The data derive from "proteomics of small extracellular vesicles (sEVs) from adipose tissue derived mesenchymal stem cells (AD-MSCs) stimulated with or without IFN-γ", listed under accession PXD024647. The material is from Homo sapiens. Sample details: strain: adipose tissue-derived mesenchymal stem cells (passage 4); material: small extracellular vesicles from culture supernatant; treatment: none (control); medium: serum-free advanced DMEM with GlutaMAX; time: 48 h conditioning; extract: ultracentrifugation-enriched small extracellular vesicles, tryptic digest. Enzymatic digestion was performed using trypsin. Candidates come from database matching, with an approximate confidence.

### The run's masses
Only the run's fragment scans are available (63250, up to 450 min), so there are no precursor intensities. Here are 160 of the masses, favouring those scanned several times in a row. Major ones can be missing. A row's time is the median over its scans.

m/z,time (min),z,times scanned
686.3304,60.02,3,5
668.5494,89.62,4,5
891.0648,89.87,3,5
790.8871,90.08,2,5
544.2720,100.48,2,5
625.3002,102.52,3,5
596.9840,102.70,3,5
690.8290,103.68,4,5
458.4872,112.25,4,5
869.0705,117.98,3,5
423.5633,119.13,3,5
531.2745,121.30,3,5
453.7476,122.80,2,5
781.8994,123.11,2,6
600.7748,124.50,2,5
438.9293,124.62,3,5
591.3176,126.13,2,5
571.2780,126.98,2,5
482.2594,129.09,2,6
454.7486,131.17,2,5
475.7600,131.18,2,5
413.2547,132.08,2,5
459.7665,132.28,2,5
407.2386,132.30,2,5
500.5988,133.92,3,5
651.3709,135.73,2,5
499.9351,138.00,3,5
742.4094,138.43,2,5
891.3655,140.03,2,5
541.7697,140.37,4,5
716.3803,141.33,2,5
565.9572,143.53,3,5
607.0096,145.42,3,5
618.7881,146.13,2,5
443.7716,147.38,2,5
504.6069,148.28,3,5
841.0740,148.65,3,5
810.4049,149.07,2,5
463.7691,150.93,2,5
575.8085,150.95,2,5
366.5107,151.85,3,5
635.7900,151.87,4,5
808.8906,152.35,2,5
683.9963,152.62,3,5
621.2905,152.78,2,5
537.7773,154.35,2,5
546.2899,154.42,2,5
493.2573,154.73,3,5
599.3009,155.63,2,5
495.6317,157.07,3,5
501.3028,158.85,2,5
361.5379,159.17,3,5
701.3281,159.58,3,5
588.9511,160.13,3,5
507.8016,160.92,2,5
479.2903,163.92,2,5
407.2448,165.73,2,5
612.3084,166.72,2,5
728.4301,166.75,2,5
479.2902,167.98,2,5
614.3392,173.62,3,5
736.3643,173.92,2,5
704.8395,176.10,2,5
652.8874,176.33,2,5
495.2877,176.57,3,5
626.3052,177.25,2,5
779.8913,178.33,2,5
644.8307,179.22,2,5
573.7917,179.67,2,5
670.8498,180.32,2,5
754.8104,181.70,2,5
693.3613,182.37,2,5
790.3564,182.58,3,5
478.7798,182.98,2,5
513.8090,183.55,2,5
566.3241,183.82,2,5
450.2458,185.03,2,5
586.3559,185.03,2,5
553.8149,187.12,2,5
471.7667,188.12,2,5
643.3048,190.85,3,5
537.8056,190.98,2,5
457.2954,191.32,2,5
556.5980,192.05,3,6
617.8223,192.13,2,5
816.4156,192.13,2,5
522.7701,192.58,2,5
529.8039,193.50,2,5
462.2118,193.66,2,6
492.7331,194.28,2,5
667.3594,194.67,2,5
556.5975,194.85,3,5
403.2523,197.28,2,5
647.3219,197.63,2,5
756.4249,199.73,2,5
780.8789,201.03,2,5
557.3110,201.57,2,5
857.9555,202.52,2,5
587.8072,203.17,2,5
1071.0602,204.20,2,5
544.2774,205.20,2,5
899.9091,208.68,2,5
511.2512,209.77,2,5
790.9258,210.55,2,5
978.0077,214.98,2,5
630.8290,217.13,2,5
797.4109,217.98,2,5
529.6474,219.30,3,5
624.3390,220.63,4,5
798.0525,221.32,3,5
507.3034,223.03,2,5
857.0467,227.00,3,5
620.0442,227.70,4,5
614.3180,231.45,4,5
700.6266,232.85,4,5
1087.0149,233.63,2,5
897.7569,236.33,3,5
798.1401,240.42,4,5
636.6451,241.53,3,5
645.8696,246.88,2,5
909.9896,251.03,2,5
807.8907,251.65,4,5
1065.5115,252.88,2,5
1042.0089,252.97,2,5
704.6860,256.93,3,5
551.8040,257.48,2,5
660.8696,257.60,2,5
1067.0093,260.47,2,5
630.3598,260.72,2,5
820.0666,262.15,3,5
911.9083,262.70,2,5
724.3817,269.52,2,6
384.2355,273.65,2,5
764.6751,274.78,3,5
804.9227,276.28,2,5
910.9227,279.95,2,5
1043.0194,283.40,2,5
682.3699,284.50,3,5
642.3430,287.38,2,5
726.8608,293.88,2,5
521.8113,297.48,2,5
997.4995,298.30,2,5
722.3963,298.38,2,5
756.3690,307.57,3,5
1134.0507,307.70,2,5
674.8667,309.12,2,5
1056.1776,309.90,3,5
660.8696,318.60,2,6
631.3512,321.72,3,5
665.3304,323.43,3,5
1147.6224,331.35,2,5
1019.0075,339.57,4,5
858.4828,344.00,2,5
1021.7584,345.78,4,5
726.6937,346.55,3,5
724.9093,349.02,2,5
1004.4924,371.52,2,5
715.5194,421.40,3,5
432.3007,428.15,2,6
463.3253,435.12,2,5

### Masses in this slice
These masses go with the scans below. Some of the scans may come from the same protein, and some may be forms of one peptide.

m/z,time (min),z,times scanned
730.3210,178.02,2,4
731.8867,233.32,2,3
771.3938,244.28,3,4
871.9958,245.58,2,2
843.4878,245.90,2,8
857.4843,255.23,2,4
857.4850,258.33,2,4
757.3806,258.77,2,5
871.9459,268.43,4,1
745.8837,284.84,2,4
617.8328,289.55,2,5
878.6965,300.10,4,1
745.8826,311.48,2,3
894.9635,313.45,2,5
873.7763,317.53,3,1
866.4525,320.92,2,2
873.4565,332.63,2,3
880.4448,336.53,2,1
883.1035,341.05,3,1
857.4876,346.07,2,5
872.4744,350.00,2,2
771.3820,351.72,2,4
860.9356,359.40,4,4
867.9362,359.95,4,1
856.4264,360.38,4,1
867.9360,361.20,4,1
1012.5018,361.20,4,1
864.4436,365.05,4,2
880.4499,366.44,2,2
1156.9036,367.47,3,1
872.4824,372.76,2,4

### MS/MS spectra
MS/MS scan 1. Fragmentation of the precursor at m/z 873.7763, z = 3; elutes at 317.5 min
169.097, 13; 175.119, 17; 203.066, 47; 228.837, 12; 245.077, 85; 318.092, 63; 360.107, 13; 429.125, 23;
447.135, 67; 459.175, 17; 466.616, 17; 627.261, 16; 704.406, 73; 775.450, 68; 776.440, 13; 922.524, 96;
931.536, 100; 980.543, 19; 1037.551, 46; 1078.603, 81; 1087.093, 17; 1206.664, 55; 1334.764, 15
Best candidate: SDDEVDDPAVELKQFGVAPFTIAR (confidence 90%)
Peak annotations: 175.119 = y1, 704.406 = y6, 775.450 = y7, 931.536 = y9, 1078.603 = y10, 1206.664 = y11, 1334.764 = y12, 922.524 = y17(2+), 1037.551 = y19(2+), 1087.093 = y20(2+), 203.066 = b2, 318.092 = b3, 447.135 = b4, 429.125 = b4-H2O, 169.097 = int(PA), 245.077 = int(DE), 459.175 = int(DDEV)

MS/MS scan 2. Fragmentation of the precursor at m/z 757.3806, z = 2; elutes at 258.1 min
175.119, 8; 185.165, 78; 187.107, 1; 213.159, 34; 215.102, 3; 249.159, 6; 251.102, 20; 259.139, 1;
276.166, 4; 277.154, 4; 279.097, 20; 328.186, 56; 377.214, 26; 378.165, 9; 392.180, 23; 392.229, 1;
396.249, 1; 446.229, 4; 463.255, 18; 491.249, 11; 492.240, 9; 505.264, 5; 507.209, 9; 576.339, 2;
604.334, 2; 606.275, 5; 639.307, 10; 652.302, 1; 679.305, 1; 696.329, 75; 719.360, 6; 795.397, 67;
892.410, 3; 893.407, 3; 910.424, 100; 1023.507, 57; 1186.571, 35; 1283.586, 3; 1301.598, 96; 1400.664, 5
Best candidate: LVDYLDVGFDTTR (confidence 99%)
Peak annotations: 175.119 = y1, 276.166 = y2, 377.214 = y3, 492.240 = y4, 639.307 = y5, 696.329 = y6, 795.397 = y7, 910.424 = y8, 1023.507 = y9, 1186.571 = y10, 1301.598 = y11, 1400.664 = y12, 213.159 = b2, 328.186 = b3, 491.249 = b4, 604.334 = b5, 719.360 = b6, 259.139 = y2-NH3, 679.305 = y6-NH3, 892.410 = y8-H2O, 1283.586 = y11-H2O, 185.165 = a2, 463.255 = a4, 576.339 = a5, 187.107 = int(VD-CO), 215.102 = int(VD), 249.159 = int(YL-CO), 251.102 = int(DY-CO), 277.154 = int(YL), 279.097 = int(DY), 378.165 = int(VDY), 392.180 = int(DYL), 507.209 = int(DYLD)

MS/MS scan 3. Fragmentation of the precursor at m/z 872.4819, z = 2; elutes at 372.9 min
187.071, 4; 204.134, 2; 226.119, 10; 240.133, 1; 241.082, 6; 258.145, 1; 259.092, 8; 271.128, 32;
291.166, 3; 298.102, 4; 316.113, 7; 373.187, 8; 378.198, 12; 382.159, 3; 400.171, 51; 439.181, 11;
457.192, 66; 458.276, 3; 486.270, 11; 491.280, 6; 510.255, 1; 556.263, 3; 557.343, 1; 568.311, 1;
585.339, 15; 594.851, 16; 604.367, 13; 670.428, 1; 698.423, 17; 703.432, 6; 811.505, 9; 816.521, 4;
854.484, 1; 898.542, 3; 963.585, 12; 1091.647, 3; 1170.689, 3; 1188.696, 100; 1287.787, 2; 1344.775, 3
Best candidate: (+27.99)-IEEGVPQFLVLISSGK (confidence 90%)
Peak annotations: 204.134 = y2, 291.166 = y3, 378.198 = y4, 491.280 = y5, 604.367 = y6, 703.432 = y7, 816.521 = y8, 963.585 = y9, 1091.647 = y10, 1188.696 = y11, 594.851 = y11(2+), 1344.775 = y13, 271.128 = b2, 400.171 = b3, 457.192 = b4, 556.263 = b5, 1170.689 = y11-H2O, 382.159 = b3-H2O, 439.181 = b4-H2O, 187.071 = int(EG), 226.119 = int(PQ), 241.082 = int(EE-H2O), 259.092 = int(EE), 298.102 = int(EEG-H2O), 316.113 = int(EEG), 373.187 = int(PQF), 486.270 = int(PQFL), 585.339 = int(PQFLV), 698.423 = int(PQFLVL)

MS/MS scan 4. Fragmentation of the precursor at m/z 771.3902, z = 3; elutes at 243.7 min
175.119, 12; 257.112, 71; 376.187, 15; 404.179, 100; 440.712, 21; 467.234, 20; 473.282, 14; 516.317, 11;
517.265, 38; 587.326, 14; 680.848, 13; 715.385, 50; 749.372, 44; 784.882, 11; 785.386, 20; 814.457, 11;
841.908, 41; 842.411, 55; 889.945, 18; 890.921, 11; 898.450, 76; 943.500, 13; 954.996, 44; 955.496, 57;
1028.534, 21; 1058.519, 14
Best candidate: (+27.99)-VEFLLNAHSSKDEVQNAVQR (confidence 85%); alternatively another sequence or form (confidence 15%)
Peak annotations: 175.119 = y1, 473.282 = y4, 587.326 = y5, 715.385 = y6, 814.457 = y7, 943.500 = y8, 1058.519 = y9, 680.848 = y12(2+), 749.372 = y13(2+), 784.882 = y14(2+), 841.908 = y15(2+), 898.450 = y16(2+), 954.996 = y17(2+), 1028.534 = y18(2+), 257.112 = b2, 404.179 = b3, 517.265 = b4, 889.945 = y16-NH3(2+), 376.187 = a3, 785.386 = y14(2+) iso1, 842.411 = y15(2+) iso1, 955.496 = y17(2+) iso1

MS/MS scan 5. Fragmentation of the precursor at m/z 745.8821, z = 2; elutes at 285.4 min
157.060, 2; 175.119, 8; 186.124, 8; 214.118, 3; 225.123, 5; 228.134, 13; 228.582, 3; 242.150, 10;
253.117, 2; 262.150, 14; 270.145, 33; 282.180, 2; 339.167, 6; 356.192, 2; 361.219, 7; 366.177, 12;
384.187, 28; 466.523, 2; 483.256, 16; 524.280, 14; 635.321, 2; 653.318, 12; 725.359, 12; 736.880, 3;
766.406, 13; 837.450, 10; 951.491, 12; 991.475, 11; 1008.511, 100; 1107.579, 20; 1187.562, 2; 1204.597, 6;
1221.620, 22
Best candidate: (+27.99)-QINVGNALEYVSR (confidence 90%)
Peak annotations: 175.119 = y1, 262.150 = y2, 361.219 = y3, 524.280 = y4, 653.318 = y5, 766.406 = y6, 837.450 = y7, 951.491 = y8, 1008.511 = y9, 1107.579 = y10, 1221.620 = y11, 157.060 = b1, 270.145 = b2, 384.187 = b3, 483.256 = b4, 725.359 = b7, 635.321 = y5-H2O, 991.475 = y9-NH3, 1204.597 = y11-NH3, 253.117 = b2-NH3, 366.177 = b3-H2O, 242.150 = a2, 356.192 = a3, 736.880 = parent-H2O(2+), 186.124 = int(NV-CO), 214.118 = int(NV), 228.134 = int(IN)

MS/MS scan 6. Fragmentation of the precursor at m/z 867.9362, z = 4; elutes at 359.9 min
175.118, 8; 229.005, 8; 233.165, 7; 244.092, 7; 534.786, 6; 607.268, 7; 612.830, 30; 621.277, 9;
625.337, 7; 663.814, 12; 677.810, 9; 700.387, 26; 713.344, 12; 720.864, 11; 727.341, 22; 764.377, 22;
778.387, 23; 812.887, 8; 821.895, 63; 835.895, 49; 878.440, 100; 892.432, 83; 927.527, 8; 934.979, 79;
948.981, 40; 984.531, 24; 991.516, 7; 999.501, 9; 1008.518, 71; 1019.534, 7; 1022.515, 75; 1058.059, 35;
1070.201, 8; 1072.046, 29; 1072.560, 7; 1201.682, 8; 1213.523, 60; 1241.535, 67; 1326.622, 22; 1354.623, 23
Best candidate: YPPPAVESDAADIVFLIDS(+27.99)SEGVRPDGFAHIR (confidence 25%); alternatively YPPPAVESDAADIVFLIDSS(+27.99)EGVRPDGFAHIR (confidence 5%); alternatively another sequence or form (confidence 70%)
Peak annotations (first sequence): 175.118 = y1, 700.387 = y6, 534.786 = y9(2+), 612.830 = y11(2+), 720.864 = y13(2+), 778.387 = y14(2+), 835.895 = y15(2+), 892.432 = y16(2+), 948.981 = y17(2+), 1022.515 = y18(2+), 1072.046 = y19(2+), 1070.201 = y30(3+), 625.337 = b6, 1213.523 = b12, 1326.622 = b13

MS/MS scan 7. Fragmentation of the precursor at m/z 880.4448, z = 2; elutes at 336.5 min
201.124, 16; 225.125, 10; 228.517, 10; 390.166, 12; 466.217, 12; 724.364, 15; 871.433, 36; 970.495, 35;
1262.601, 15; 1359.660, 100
Best candidate: ISLSPEYVFS(+27.99)VSTFR (confidence 15%); alternatively ISLSPEYVFSVS(+27.99)TFR (confidence 15%); alternatively ISLSPEYVFSVST(+27.99)FR (confidence 5%); alternatively another sequence or form (confidence 65%)
Peak annotations (first sequence): 724.364 = y6, 871.433 = y7, 970.495 = y8, 1262.601 = y10, 1359.660 = y11, 201.124 = b2, 390.166 = int(PEY)

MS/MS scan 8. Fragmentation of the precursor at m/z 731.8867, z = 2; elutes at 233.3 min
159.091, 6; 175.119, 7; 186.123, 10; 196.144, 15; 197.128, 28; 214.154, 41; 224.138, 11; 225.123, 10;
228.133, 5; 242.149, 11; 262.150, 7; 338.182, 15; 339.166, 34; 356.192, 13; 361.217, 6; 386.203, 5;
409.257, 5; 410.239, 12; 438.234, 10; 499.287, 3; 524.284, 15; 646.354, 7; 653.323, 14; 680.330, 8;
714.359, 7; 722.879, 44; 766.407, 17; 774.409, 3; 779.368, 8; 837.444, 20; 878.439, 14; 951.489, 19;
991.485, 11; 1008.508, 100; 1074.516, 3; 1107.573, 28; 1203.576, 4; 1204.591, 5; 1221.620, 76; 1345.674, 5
Relative to scan 5, this peptide measures about 27.99 Da lighter. Shared peaks include scan 5's y4, y5, y6, y7, y8, y9, y10 and y11. Shifted by that mass: scan 5's b2 to 242.149, b3 to 356.192.
Best candidate: QINVGNALEYVSR (confidence 99%)
Peak annotations: 175.119 = y1, 262.150 = y2, 361.217 = y3, 524.284 = y4, 653.323 = y5, 766.407 = y6, 837.444 = y7, 951.489 = y8, 1008.508 = y9, 1107.573 = y10, 1221.620 = y11, 242.149 = b2, 356.192 = b3, 991.485 = y9-NH3, 1204.591 = y11-NH3, 224.138 = b2-H2O, 225.123 = b2-NH3, 338.182 = b3-H2O, 339.166 = b3-NH3, 438.234 = b4-NH3, 680.330 = b7-NH3, 214.154 = a2, 722.879 = parent-H2O(2+), 228.133 = int(IN)

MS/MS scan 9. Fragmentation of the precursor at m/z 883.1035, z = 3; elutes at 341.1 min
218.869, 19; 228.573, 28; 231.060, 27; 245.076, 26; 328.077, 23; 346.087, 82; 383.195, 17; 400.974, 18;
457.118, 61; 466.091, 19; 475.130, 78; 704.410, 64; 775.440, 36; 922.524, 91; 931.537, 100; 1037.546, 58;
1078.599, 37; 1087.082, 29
Best candidate: S(+27.99)DDEVDDPAVELKQFGVAPFTIAR (confidence 20%); alternatively (+27.99)-SDDEVDDPAVELKQFGVAPFTIAR (confidence 15%); alternatively another sequence or form (confidence 65%)
Peak annotations (first sequence): 704.410 = y6, 775.440 = y7, 931.537 = y9, 1078.599 = y10, 922.524 = y17(2+), 1037.546 = y19(2+), 1087.082 = y20(2+), 231.060 = b2, 346.087 = b3, 475.130 = b4, 328.077 = b3-H2O, 457.118 = b4-H2O, 245.076 = int(DE)

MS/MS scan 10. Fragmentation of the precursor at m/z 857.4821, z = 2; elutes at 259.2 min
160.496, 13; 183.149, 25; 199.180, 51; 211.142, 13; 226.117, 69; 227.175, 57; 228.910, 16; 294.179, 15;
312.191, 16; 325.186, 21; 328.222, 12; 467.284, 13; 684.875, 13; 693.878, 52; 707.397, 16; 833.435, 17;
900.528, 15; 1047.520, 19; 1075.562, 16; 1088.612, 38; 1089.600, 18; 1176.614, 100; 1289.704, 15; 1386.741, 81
Best candidate: LLTPITT(+27.99)LTSEQIQK (confidence 35%); alternatively another sequence or form (confidence 65%)
Peak annotations: 833.435 = y7, 1075.562 = y9, 1176.614 = y10, 1289.704 = y11, 1386.741 = y12, 693.878 = y12(2+), 227.175 = b2, 328.222 = b3, 684.875 = y12-H2O(2+), 199.180 = a2, 183.149 = int(PI-CO), 211.142 = int(PI), 294.179 = int(LTP-H2O), 312.191 = int(LTP)

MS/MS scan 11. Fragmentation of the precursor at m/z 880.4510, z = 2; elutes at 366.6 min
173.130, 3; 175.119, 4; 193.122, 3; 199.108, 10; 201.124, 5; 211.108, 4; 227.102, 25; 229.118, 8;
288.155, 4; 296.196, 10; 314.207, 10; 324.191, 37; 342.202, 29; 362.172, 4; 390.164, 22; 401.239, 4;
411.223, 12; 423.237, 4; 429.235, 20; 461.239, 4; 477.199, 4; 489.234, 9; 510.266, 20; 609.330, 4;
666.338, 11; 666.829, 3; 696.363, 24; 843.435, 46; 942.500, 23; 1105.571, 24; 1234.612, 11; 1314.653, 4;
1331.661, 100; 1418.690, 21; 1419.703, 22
Best candidate: (+27.99)-ISLSPEYVFSVSTFR (confidence 65%); alternatively IS(+27.99)LSPEYVFSVSTFR (confidence 20%)
Peak annotations (first sequence): 175.119 = y1, 423.237 = y3, 510.266 = y4, 609.330 = y5, 696.363 = y6, 843.435 = y7, 942.500 = y8, 1105.571 = y9, 1234.612 = y10, 1331.661 = y11, 666.338 = y11(2+), 1418.690 = y12, 229.118 = b2, 342.202 = b3, 429.235 = b4, 1314.653 = y11-NH3, 211.108 = b2-H2O, 324.191 = b3-H2O, 411.223 = b4-H2O, 201.124 = a2, 314.207 = a3, 401.239 = a4, 199.108 = int(PE-CO), 227.102 = int(PE), 288.155 = int(SLS), 390.164 = int(PEY), 477.199 = int(SPEY), 489.234 = int(PEYV), 1419.703 = y12 iso1

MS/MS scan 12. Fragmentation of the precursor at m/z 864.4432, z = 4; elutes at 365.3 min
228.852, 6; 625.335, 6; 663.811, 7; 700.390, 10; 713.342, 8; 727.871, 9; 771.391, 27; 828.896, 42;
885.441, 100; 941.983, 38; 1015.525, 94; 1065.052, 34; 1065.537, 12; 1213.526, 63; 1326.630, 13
Best candidate: YPPPAVESDAADIVFLIDSSE(+14.02)GVRPDGFAHIR (confidence 20%); alternatively YPPPAVESDAADIVFLIDSSEGVRPD(+14.02)GFAHIR (confidence 10%); alternatively another sequence or form (confidence 70%)
Peak annotations (first sequence): 700.390 = y6, 727.871 = y13(2+), 771.391 = y14(2+), 828.896 = y15(2+), 885.441 = y16(2+), 941.983 = y17(2+), 1015.525 = y18(2+), 1065.052 = y19(2+), 1065.537 = y30(3+), 625.335 = b6, 1213.526 = b12, 1326.630 = b13

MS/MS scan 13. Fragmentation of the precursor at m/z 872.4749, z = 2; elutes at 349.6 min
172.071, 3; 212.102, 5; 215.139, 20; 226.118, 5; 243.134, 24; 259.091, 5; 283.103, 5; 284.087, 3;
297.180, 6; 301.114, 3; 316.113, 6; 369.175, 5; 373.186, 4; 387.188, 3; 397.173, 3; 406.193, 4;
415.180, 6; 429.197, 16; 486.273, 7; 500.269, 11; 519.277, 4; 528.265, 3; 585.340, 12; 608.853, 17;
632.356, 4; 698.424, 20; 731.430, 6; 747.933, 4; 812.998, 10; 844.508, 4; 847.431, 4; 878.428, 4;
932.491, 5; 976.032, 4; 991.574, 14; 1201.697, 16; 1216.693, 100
Best candidate: IEEGVPQFLVLISS(+27.99)GK (confidence 45%); alternatively IEEGVPQFLVLIS(+27.99)SGK (confidence 45%)
Peak annotations (first sequence): 406.193 = y4, 519.277 = y5, 632.356 = y6, 731.430 = y7, 844.508 = y8, 991.574 = y9, 1216.693 = y11, 608.853 = y11(2+), 243.134 = b2, 429.197 = b4, 528.265 = b5, 215.139 = a2, 500.269 = a5, 226.118 = int(PQ), 259.091 = int(EE), 316.113 = int(EEG), 373.186 = int(PQF), 415.180 = int(EEGV), 486.273 = int(PQFL), 585.340 = int(PQFLV), 698.424 = int(PQFLVL)

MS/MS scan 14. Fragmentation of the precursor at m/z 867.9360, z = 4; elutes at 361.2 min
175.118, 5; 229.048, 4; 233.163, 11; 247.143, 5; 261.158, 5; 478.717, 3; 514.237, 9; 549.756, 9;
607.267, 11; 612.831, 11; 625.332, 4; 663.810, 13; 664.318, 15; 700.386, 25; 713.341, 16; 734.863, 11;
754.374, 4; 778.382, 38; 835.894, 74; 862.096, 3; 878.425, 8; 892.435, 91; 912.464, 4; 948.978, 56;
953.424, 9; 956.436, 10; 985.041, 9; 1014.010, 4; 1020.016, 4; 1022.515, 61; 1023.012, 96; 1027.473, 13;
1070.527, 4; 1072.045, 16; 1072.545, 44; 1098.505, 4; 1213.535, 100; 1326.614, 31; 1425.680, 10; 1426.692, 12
Best candidate: YPPPAVESDAADIVFLIDSS(+27.99)EGVRPDGFAHIR (confidence 45%); alternatively PYPPAVESDAADIVFLIDSS(+27.99)EGVRPDGFAHIR (confidence 35%); alternatively another sequence or form (confidence 20%)
Peak annotations (first sequence): 175.118 = y1, 700.386 = y6, 912.464 = y8, 612.831 = y11(2+), 734.863 = y13(2+), 778.382 = y14(2+), 835.894 = y15(2+), 892.435 = y16(2+), 948.978 = y17(2+), 1022.515 = y18(2+), 1072.045 = y19(2+), 625.332 = b6, 754.374 = b7, 956.436 = b9, 1027.473 = b10, 1098.505 = b11, 1213.535 = b12, 1326.614 = b13, 1425.680 = b14, 233.163 = int(FL-CO), 247.143 = int(VF), 261.158 = int(FL), 1023.012 = y18(2+) iso1, 1426.692 = b14 iso1

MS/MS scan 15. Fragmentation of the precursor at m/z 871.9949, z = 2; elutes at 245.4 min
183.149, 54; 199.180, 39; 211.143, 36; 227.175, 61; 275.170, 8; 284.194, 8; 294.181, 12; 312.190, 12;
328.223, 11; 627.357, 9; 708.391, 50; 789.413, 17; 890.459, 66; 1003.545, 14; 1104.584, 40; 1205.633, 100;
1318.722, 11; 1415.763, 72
Best candidate: LLTPITTLTSE(+57.02)QIQK (confidence 70%); alternatively another sequence or form (confidence 30%)
Peak annotations: 275.170 = y2, 789.413 = y6, 890.459 = y7, 1003.545 = y8, 1104.584 = y9, 1205.633 = y10, 1318.722 = y11, 1415.763 = y12, 708.391 = y12(2+), 227.175 = b2, 328.223 = b3, 199.180 = a2, 183.149 = int(PI-CO), 211.143 = int(PI), 294.181 = int(LTP-H2O), 312.190 = int(LTP)

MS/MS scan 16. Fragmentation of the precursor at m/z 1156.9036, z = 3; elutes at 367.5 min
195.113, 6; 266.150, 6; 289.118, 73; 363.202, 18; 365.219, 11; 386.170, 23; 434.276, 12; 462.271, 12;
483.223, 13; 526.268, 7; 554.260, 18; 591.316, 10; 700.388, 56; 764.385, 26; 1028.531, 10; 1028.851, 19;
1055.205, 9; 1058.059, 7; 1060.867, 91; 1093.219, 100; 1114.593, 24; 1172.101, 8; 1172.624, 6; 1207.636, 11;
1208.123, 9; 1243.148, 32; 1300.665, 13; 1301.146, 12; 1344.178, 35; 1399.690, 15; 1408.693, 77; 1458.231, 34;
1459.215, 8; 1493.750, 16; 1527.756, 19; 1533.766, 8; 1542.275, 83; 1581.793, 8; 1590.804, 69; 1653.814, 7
Best candidate: (+27.99)-YPPPAVESDAADIVFLIDSSEGVRPDGFAHIR (confidence 40%); alternatively another sequence or form (confidence 60%)
Peak annotations: 700.388 = y6, 1527.756 = y14, 764.385 = y14(2+), 1058.059 = y19(2+), 1114.593 = y20(2+), 1172.101 = y21(2+), 1207.636 = y22(2+), 1243.148 = y23(2+), 1300.665 = y24(2+), 1344.178 = y25(2+), 1408.693 = y26(2+), 1458.231 = y27(2+), 1493.750 = y28(2+), 1542.275 = y29(2+), 1590.804 = y30(2+), 1060.867 = y30(3+), 1093.219 = y31(3+), 289.118 = b2, 386.170 = b3, 483.223 = b4, 554.260 = b5, 1399.690 = y26-H2O(2+), 1533.766 = y29-NH3(2+), 1581.793 = y30-H2O(2+), 526.268 = a5, 195.113 = int(PP), 266.150 = int(PPA), 363.202 = int(PPPA), 365.219 = int(PPAV), 462.271 = int(PPPAV), 591.316 = int(PPPAVE)

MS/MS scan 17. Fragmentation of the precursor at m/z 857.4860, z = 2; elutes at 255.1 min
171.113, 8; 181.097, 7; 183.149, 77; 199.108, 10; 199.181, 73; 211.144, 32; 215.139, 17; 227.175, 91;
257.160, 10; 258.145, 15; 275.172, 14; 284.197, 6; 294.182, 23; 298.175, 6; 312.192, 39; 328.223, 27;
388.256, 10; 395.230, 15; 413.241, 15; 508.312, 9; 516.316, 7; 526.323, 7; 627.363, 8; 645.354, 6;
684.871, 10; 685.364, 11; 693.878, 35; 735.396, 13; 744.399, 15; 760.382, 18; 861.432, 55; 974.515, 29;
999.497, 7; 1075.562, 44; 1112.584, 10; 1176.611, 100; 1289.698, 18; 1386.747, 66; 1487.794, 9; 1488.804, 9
Best candidate: LLTPITTLTS(+27.99)EQIQK (confidence 90%)
Peak annotations: 275.172 = y2, 388.256 = y3, 516.316 = y4, 645.354 = y5, 760.382 = y6, 861.432 = y7, 974.515 = y8, 1075.562 = y9, 1176.611 = y10, 1289.698 = y11, 1386.747 = y12, 693.878 = y12(2+), 1487.794 = y13, 744.399 = y13(2+), 227.175 = b2, 328.223 = b3, 257.160 = y2-H2O, 258.145 = y2-NH3, 684.871 = y12-H2O(2+), 685.364 = y12-NH3(2+), 735.396 = y13-H2O(2+), 199.181 = a2, 171.113 = int(TP-CO), 181.097 = int(TP-H2O), 183.149 = int(PI-CO), 199.108 = int(TP), 211.144 = int(PI), 215.139 = int(LT), 294.182 = int(LTP-H2O), 312.192 = int(LTP), 413.241 = int(TPIT), 526.323 = int(PITTL), 1488.804 = y13 iso1

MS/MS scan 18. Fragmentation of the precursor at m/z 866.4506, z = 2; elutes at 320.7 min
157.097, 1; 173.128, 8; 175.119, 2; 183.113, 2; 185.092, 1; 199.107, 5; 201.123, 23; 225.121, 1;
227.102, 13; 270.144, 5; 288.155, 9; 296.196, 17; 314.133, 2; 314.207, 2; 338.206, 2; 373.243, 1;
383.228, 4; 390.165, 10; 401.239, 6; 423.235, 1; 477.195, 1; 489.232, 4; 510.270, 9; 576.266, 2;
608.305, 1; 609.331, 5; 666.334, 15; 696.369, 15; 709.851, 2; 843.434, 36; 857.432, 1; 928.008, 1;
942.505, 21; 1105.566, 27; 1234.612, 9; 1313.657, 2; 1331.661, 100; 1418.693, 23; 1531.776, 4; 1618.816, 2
Best candidate: ISLSPEYVFSVSTFR (confidence 99%)
Peak annotations: 175.119 = y1, 423.235 = y3, 510.270 = y4, 609.331 = y5, 696.369 = y6, 843.434 = y7, 942.505 = y8, 1105.566 = y9, 1234.612 = y10, 1331.661 = y11, 666.334 = y11(2+), 1418.693 = y12, 709.851 = y12(2+), 1531.776 = y13, 1618.816 = y14, 201.123 = b2, 314.207 = b3, 401.239 = b4, 1313.657 = y11-H2O, 183.113 = b2-H2O, 296.196 = b3-H2O, 383.228 = b4-H2O, 173.128 = a2, 373.243 = a4, 157.097 = int(SP-CO), 185.092 = int(SP), 199.107 = int(PE-CO), 227.102 = int(PE), 270.144 = int(SLS-H2O), 288.155 = int(SLS), 314.133 = int(SPE), 390.165 = int(PEY), 477.195 = int(SPEY), 489.232 = int(PEYV)

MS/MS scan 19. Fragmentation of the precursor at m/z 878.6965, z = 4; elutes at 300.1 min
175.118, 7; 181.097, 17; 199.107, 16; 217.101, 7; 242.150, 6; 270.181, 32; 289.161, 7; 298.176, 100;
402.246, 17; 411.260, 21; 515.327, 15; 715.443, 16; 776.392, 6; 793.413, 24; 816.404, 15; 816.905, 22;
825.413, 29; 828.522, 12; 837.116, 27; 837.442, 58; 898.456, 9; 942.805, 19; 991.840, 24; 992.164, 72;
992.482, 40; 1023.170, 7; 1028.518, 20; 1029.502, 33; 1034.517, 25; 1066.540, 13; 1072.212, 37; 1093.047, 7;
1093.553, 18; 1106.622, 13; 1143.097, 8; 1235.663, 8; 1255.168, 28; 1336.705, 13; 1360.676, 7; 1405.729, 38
Best candidate: (+27.99)-VAVIQFSDDPKVEFLLNAHSSKDEVQNAVQR (confidence 35%); alternatively another sequence or form (confidence 65%)
Peak annotations: 175.118 = y1, 402.246 = y3, 1360.676 = y12, 898.456 = y16(2+), 1028.518 = y18(2+), 1093.047 = y19(2+), 1255.168 = y22(2+), 837.116 = y22(3+), 942.805 = y25(3+), 991.840 = y26(3+), 1034.517 = y27(3+), 1072.212 = y28(3+), 199.107 = b2, 298.176 = b3, 411.260 = b4, 776.392 = y14-NH3(2+), 181.097 = b2-H2O, 793.413 = b14-H2O(2+), 270.181 = a3, 242.150 = int(IQ), 1093.553 = y19(2+) iso1

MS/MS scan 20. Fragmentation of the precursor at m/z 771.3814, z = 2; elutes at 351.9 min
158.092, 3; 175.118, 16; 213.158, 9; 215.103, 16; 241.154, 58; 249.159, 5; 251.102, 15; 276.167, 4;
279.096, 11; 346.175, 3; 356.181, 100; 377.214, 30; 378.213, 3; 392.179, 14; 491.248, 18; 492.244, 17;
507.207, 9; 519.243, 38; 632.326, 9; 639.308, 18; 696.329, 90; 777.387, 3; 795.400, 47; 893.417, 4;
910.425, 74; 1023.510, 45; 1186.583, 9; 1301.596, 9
Against scan 2, this peptide measures about 28.00 Da heavier. Shared peaks include that scan's y3, y4, y5, y6, y7, y8, y9 and y11. Moved by the same mass: scan 2's b2 to 241.154, b3 to 356.181, b4 to 519.243, b5 to 632.326.
Best candidate: (+27.99)-LVDYLDVGFDTTR (confidence 90%)
Peak annotations: 175.118 = y1, 276.167 = y2, 377.214 = y3, 492.244 = y4, 639.308 = y5, 696.329 = y6, 795.400 = y7, 910.425 = y8, 1023.510 = y9, 1301.596 = y11, 241.154 = b2, 356.181 = b3, 519.243 = b4, 632.326 = b5, 158.092 = y1-NH3, 777.387 = y7-H2O, 213.158 = a2, 491.248 = a4, 215.103 = int(VD), 251.102 = int(DY-CO), 279.096 = int(DY), 392.179 = int(DYL), 507.207 = int(DYLD)

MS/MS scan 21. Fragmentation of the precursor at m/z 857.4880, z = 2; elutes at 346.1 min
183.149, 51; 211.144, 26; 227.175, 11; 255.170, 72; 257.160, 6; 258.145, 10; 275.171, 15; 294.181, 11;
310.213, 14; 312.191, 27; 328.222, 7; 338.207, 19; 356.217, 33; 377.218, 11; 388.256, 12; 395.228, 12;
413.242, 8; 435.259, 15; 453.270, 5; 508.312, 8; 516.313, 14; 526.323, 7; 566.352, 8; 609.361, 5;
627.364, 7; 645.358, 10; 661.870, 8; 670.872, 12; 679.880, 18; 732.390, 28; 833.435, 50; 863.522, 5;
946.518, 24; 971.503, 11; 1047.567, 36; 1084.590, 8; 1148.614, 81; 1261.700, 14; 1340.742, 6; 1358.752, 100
The same precursor as scan 17, but 91 min later. A modification may sit on another residue here, which would move the fragments between the two sites. Recurring here: that scan's y2, y3, y4 and y5.
Best candidate: (+27.99)-LLTPITTLTSEQIQK (confidence 85%); alternatively another sequence or form (confidence 15%)
Peak annotations: 275.171 = y2, 388.256 = y3, 516.313 = y4, 645.358 = y5, 732.390 = y6, 833.435 = y7, 946.518 = y8, 1047.567 = y9, 1148.614 = y10, 1261.700 = y11, 1358.752 = y12, 679.880 = y12(2+), 255.170 = b2, 356.217 = b3, 453.270 = b4, 566.352 = b5, 257.160 = y2-H2O, 258.145 = y2-NH3, 1340.742 = y12-H2O, 670.872 = y12-H2O(2+), 338.207 = b3-H2O, 435.259 = b4-H2O, 863.522 = b8-H2O, 227.175 = a2, 328.222 = a3, 183.149 = int(PI-CO), 211.144 = int(PI), 294.181 = int(LTP-H2O), 312.191 = int(LTP), 413.242 = int(TPIT), 526.323 = int(PITTL)

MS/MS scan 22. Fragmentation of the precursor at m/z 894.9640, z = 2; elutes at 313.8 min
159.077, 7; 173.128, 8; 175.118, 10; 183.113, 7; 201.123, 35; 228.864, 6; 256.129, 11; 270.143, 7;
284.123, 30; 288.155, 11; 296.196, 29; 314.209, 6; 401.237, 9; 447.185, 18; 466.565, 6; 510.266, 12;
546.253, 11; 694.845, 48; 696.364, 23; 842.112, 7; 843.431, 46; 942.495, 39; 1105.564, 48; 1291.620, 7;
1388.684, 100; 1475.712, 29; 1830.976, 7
Against scan 18, the neutral mass is about 57.03 Da heavier. Recurring here: scan 18's b3, b4, y1, y4, y6, y7, y8 and y9. Shifted by that mass, divided by the ion's charge: scan 18's y10 to 1291.620, y11 to 1388.684, y11(2+) to 694.845, y12 to 1475.712.
Best candidate: ISLSPE(+57.02)YVFSVSTFR (confidence 90%)
Peak annotations: 175.118 = y1, 510.266 = y4, 696.364 = y6, 843.431 = y7, 942.495 = y8, 1105.564 = y9, 1291.620 = y10, 1388.684 = y11, 694.845 = y11(2+), 1475.712 = y12, 201.123 = b2, 314.209 = b3, 401.237 = b4, 183.113 = b2-H2O, 296.196 = b3-H2O, 173.128 = a2, 256.129 = int(PE(+57.02)-CO), 270.143 = int(SLS-H2O), 284.123 = int(PE(+57.02)), 288.155 = int(SLS), 447.185 = int(PE(+57.02)Y), 546.253 = int(PE(+57.02)YV)

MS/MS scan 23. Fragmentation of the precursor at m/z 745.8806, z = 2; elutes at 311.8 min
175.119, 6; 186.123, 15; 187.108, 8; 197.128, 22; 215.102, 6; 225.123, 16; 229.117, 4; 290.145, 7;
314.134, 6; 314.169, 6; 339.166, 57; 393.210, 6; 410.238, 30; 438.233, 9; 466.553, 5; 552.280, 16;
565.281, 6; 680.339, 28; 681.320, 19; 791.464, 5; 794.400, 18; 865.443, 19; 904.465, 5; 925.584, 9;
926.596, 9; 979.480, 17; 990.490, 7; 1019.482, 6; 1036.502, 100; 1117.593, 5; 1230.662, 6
Compared with scan 8, the neutral mass is about 27.99 Da heavier. Shared peaks include that scan's y1. Moved by the same mass: scan 8's y2 to 290.145, y4 to 552.280, y5 to 681.320, y6 to 794.400, y7 to 865.443.
Best candidate: QINVGNALEYVS(+27.99)R (confidence 90%)
Peak annotations: 175.119 = y1, 290.145 = y2, 552.280 = y4, 681.320 = y5, 794.400 = y6, 865.443 = y7, 979.480 = y8, 1036.502 = y9, 1019.482 = y9-NH3, 225.123 = b2-NH3, 339.166 = b3-NH3, 438.233 = b4-NH3, 680.339 = b7-NH3, 187.108 = int(VS(+27.99)-CO), 215.102 = int(VS(+27.99)), 314.169 = int(ALE)

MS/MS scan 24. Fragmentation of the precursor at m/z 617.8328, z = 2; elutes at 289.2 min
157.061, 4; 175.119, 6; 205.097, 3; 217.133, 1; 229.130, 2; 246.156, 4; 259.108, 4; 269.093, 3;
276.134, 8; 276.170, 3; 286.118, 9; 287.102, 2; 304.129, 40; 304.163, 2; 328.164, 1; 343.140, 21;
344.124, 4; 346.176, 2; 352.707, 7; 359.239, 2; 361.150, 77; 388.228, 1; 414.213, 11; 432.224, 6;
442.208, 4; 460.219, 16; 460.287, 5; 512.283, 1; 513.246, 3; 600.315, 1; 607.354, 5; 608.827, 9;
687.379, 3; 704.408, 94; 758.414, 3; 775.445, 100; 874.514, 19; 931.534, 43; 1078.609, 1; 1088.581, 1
Compared with scan 1, this peptide measures about 1384.66 Da lighter. Recurring here: that scan's y1, y6, y7, y9 and y10.
Best candidate: (+27.99)-QFGVAPFTIAR (confidence 85%); alternatively another sequence or form (confidence 15%)
Peak annotations: 175.119 = y1, 246.156 = y2, 359.239 = y3, 460.287 = y4, 607.354 = y5, 704.408 = y6, 352.707 = y6(2+), 775.445 = y7, 388.228 = y7(2+), 874.514 = y8, 931.534 = y9, 1078.609 = y10, 157.061 = b1, 304.129 = b2, 361.150 = b3, 460.219 = b4, 229.130 = y2-NH3, 687.379 = y6-NH3, 758.414 = y7-NH3, 286.118 = b2-H2O, 287.102 = b2-NH3, 343.140 = b3-H2O, 344.124 = b3-NH3, 442.208 = b4-H2O, 513.246 = b5-H2O, 276.134 = a2, 432.224 = a4, 608.827 = parent-H2O(2+), 205.097 = int(FG), 304.163 = int(FGV), 328.164 = int(PFT-H2O), 346.176 = int(PFT)

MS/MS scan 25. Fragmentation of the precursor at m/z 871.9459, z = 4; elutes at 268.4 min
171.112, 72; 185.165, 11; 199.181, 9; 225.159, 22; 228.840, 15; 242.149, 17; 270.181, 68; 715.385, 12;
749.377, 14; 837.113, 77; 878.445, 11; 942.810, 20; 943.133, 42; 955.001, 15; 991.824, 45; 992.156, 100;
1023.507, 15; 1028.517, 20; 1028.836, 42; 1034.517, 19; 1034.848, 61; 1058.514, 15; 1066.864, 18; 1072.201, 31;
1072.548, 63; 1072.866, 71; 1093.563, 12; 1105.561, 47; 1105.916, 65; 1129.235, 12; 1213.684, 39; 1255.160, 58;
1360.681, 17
Best candidate: VAVIQ(+0.98)FSDDPKVEFLLNAHSSKDEVQNAVQR (confidence 45%); alternatively VAVIQFSDDPKVEFLLNAHSSKDEVQNAVQR isolated at M+1 (confidence 35%); alternatively another sequence or form (confidence 20%)
Peak annotations (first sequence): 715.385 = y6, 1058.514 = y9, 1360.681 = y12, 749.377 = y13(2+), 955.001 = y17(2+), 1028.517 = y18(2+), 1255.160 = y22(2+), 837.113 = y22(3+), 942.810 = y25(3+), 991.824 = y26(3+), 1034.848 = y27(3+), 1072.548 = y28(3+), 1105.561 = y29(3+), 1129.235 = y30(3+), 171.112 = b2, 270.181 = b3, 992.156 = y26(3+) iso1

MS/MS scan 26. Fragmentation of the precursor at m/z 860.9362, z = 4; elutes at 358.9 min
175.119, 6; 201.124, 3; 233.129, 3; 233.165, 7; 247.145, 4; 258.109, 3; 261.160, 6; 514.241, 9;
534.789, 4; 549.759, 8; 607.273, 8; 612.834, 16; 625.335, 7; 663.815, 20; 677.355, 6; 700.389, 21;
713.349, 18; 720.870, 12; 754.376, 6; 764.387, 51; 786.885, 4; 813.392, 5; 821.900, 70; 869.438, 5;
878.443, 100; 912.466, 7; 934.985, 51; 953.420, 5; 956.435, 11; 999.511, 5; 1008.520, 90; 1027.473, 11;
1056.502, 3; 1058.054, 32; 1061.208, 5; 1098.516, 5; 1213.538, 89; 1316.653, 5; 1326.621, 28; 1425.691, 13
Best candidate: YPPPAVESDAADIVFLIDSSEGVRPDGFAHIR (confidence 55%); alternatively PYPPAVESDAADIVFLIDSSEGVRPDGFAHIR (confidence 45%)
Peak annotations (first sequence): 175.119 = y1, 700.389 = y6, 912.466 = y8, 534.789 = y9(2+), 612.834 = y11(2+), 677.355 = y12(2+), 720.870 = y13(2+), 764.387 = y14(2+), 821.900 = y15(2+), 878.443 = y16(2+), 934.985 = y17(2+), 1008.520 = y18(2+), 1058.054 = y19(2+), 625.335 = b6, 754.376 = b7, 956.435 = b9, 1027.473 = b10, 1098.516 = b11, 1213.538 = b12, 1326.621 = b13, 1425.691 = b14, 813.392 = y15-NH3(2+), 869.438 = y16-H2O(2+), 999.511 = y18-H2O(2+), 233.129 = a2, 233.165 = int(FL-CO), 247.145 = int(VF), 258.109 = int(DAA), 261.160 = int(FL)

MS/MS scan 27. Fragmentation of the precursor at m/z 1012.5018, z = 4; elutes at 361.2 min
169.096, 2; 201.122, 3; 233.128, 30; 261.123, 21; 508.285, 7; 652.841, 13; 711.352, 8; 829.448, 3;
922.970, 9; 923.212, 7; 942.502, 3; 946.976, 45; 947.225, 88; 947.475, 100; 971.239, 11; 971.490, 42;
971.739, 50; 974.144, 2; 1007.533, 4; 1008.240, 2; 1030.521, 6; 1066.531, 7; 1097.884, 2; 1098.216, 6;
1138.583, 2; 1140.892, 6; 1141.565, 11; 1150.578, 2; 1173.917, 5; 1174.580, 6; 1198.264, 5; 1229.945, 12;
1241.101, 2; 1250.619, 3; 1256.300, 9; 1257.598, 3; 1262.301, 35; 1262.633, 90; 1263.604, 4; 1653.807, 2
Best candidate: YPPPAVESDAADIVFLIDSSEGVRPDGFAHIRDFVSR isolated at M+2 (confidence 90%)
Peak annotations: 508.285 = y4, 652.841 = y11(2+), 1066.531 = y19(2+), 711.352 = y19(3+), 1030.521 = y28(3+), 1097.884 = y30(3+), 1140.892 = y31(3+), 1173.917 = y32(3+), 1229.945 = y34(3+), 1262.301 = y35(3+), 946.976 = y35(4+), 971.239 = y36(4+), 261.123 = b2, 1141.565 = b32(3+), 233.128 = a2, 947.225 = y35(4+) iso1, 947.475 = y35(4+) iso2, 971.490 = y36(4+) iso1, 971.739 = y36(4+) iso2, 1098.216 = y30(3+) iso1, 1262.633 = y35(3+) iso1

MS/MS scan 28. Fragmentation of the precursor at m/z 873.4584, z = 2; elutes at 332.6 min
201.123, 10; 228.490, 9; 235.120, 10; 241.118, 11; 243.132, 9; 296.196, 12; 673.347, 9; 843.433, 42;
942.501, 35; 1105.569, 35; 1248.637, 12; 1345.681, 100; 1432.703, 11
Compared with scan 18, the neutral mass is about 14.02 Da heavier. Recurring here: that scan's b2, y7, y8 and y9. Moved by the same mass, divided by the ion's charge: that scan's y10 to 1248.637, y11 to 1345.681, y11(2+) to 673.347, y12 to 1432.703.
Best candidate: ISLSPE(+14.02)YVFSVSTFR (confidence 90%)
Peak annotations: 843.433 = y7, 942.501 = y8, 1105.569 = y9, 1248.637 = y10, 1345.681 = y11, 673.347 = y11(2+), 1432.703 = y12, 201.123 = b2, 296.196 = b3-H2O, 241.118 = int(PE(+14.02))

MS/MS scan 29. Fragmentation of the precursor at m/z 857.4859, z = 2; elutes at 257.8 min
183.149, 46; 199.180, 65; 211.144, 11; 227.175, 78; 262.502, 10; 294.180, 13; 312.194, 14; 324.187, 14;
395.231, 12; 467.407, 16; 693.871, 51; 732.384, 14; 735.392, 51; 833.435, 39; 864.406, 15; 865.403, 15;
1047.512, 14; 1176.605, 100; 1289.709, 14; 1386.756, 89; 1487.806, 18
Best candidate: LLTPITT(+27.99)LTSEQIQK (confidence 20%); alternatively LLTPIT(+27.99)TLTSEQIQK (confidence 20%); alternatively another sequence or form (confidence 60%)
Peak annotations (first sequence): 732.384 = y6, 833.435 = y7, 1176.605 = y10, 1289.709 = y11, 1386.756 = y12, 693.871 = y12(2+), 1487.806 = y13, 227.175 = b2, 735.392 = y13-H2O(2+), 199.180 = a2, 183.149 = int(PI-CO), 211.144 = int(PI), 294.180 = int(LTP-H2O), 312.194 = int(LTP)

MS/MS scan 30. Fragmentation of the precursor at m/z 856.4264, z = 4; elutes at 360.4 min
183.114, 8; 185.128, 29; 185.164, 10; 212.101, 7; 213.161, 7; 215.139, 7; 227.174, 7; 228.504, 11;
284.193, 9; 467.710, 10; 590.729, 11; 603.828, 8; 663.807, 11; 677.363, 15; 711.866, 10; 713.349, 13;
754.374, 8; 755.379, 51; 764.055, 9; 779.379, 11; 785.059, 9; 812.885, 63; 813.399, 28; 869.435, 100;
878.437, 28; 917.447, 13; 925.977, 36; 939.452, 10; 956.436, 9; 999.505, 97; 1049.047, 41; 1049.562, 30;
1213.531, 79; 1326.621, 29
Best candidate: YPPPAVESDAADIVFLIDSSEGVRPD(-18.01)GFAHIR (confidence 30%); alternatively another sequence or form (confidence 70%)
Peak annotations: 603.828 = y11(2+), 711.866 = y13(2+), 755.379 = y14(2+), 812.885 = y15(2+), 869.435 = y16(2+), 925.977 = y17(2+), 999.505 = y18(2+), 1049.047 = y19(2+), 754.374 = b7, 956.436 = b9, 1213.531 = b12, 1326.621 = b13, 185.164 = int(IV-CO), 213.161 = int(IV), 227.174 = int(LI)

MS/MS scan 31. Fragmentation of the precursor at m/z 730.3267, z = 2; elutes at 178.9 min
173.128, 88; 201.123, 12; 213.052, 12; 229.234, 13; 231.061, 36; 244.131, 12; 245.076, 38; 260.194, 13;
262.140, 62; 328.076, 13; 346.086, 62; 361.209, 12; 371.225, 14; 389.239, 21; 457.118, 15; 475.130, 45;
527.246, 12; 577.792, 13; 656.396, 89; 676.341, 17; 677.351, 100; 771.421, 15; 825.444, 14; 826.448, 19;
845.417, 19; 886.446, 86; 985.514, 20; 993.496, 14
Best candidate: (+27.99)-SDDEVDDPAVELK (confidence 55%); alternatively S(+27.99)DDEVDDPAVELK (confidence 30%); alternatively another sequence or form (confidence 15%)
Peak annotations (first sequence): 260.194 = y2, 389.239 = y3, 656.396 = y6, 771.421 = y7, 886.446 = y8, 985.514 = y9, 231.061 = b2, 346.086 = b3, 475.130 = b4, 371.225 = y3-H2O, 213.052 = b2-H2O, 328.076 = b3-H2O, 457.118 = b4-H2O, 245.076 = int(DE)

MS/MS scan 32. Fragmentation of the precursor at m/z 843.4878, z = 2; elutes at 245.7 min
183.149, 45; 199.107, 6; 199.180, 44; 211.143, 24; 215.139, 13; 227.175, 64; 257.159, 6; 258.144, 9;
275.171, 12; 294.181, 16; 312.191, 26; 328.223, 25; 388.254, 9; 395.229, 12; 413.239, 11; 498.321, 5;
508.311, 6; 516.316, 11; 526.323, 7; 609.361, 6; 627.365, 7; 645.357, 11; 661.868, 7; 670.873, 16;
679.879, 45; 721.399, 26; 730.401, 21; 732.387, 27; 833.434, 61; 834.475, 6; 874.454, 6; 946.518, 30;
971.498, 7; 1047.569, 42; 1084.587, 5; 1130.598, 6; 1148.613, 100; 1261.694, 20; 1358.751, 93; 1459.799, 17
Relative to scan 17, the neutral mass is about 28.00 Da lighter. Shared peaks include scan 17's b2, b3, y2, y3, y4 and y5. Shifted by that mass: that scan's y6 to 732.387, y7 to 833.434, y8 to 946.518, y9 to 1047.569, y10 to 1148.613.
Best candidate: LLTPITTLTSEQIQK (confidence 99%)
Peak annotations: 275.171 = y2, 388.254 = y3, 516.316 = y4, 645.357 = y5, 732.387 = y6, 833.434 = y7, 946.518 = y8, 1047.569 = y9, 1148.613 = y10, 1261.694 = y11, 1358.751 = y12, 679.879 = y12(2+), 1459.799 = y13, 730.401 = y13(2+), 227.175 = b2, 328.223 = b3, 257.159 = y2-H2O, 258.144 = y2-NH3, 1130.598 = y10-H2O, 670.873 = y12-H2O(2+), 721.399 = y13-H2O(2+), 199.180 = a2, 834.475 = parent-H2O(2+), 183.149 = int(PI-CO), 199.107 = int(TP), 211.143 = int(PI), 215.139 = int(LT), 294.181 = int(LTP-H2O), 312.191 = int(LTP), 413.239 = int(TPIT), 526.323 = int(PITTL)

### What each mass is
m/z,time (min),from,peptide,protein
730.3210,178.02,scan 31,(+27.99)-SDDEVDDPAVELK (site uncertain),COL6A3
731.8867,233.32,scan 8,QINVGNALEYVSR,COL6A3
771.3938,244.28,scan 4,(+27.99)-VEFLLNAHSSKDEVQNAVQR,COL6A3
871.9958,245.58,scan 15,LLTPITTLTSE(+57.02)QIQK (uncertain),"COL6A3, if the peptide is right"
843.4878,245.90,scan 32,LLTPITTLTSEQIQK,COL6A3
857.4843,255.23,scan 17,LLTPITTLTS(+27.99)EQIQK,COL6A3
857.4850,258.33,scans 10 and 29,LLTPITT(+27.99)LTSEQIQK (only a guess),"COL6A3, if the peptide is right"
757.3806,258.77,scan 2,LVDYLDVGFDTTR,COL6A3
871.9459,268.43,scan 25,VAVIQ(+0.98)FSDDPKVEFLLNAHSSKDEVQNAVQR (uncertain),COL6A3
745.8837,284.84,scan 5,(+27.99)-QINVGNALEYVSR,COL6A3
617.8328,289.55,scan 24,(+27.99)-QFGVAPFTIAR,COL6A3
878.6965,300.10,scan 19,(+27.99)-VAVIQFSDDPKVEFLLNAHSSKDEVQNAVQR (only a guess),"COL6A3, if the peptide is right"
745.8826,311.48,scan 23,QINVGNALEYVS(+27.99)R,COL6A3
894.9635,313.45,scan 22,ISLSPE(+57.02)YVFSVSTFR,COL6A3
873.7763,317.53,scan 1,SDDEVDDPAVELKQFGVAPFTIAR,COL6A3
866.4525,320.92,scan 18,ISLSPEYVFSVSTFR,COL6A3
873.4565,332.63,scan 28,ISLSPE(+14.02)YVFSVSTFR,COL6A3
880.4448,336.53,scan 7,ISLSPEYVFS(+27.99)VSTFR (only a guess),"COL6A3, if the peptide is right"
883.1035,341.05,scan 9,S(+27.99)DDEVDDPAVELKQFGVAPFTIAR (only a guess),"COL6A3, if the peptide is right"
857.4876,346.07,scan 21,(+27.99)-LLTPITTLTSEQIQK,COL6A3
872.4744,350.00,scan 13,IEEGVPQFLVLISS(+27.99)GK (site uncertain),COL6A3
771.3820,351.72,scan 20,(+27.99)-LVDYLDVGFDTTR,COL6A3
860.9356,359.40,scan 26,YPPPAVESDAADIVFLIDSSEGVRPDGFAHIR (uncertain),"COL6A3, if the peptide is right"
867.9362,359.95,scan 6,YPPPAVESDAADIVFLIDS(+27.99)SEGVRPDGFAHIR (only a guess),"COL6A3, if the peptide is right"
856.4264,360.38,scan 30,YPPPAVESDAADIVFLIDSSEGVRPD(-18.01)GFAHIR (only a guess),"COL6A3, if the peptide is right"
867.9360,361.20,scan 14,YPPPAVESDAADIVFLIDSS(+27.99)EGVRPDGFAHIR (only a guess),"COL6A3, if the peptide is right"
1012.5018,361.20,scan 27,YPPPAVESDAADIVFLIDSSEGVRPDGFAHIRDFVSR isolated at M+2,COL6A3
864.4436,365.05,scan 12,YPPPAVESDAADIVFLIDSSE(+14.02)GVRPDGFAHIR (only a guess),"COL6A3, if the peptide is right"
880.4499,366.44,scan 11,(+27.99)-ISLSPEYVFSVSTFR (site uncertain),COL6A3
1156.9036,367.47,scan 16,(+27.99)-YPPPAVESDAADIVFLIDSSEGVRPDGFAHIR (only a guess),"COL6A3, if the peptide is right"
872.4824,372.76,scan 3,(+27.99)-IEEGVPQFLVLISSGK,COL6A3

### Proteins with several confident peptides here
- Scans 1, 2, 3, 4, 5, 8, 11, 13, 17, 18, 20, 21, 22, 23, 24, 25, 27, 28, 31 and 32: 11 peptides of Collagen alpha-3(VI) chain (COL6A3, P12111). These scans cover residues 1258-1301, 1309-1321, 1332-1371, 1381-1395, 1404-1418 and 1425-1461 of its 3177 residues. Scans 6, 7, 9, 10, 12, 14, 15, 16, 19, 26, 29 and 30 may belong here too.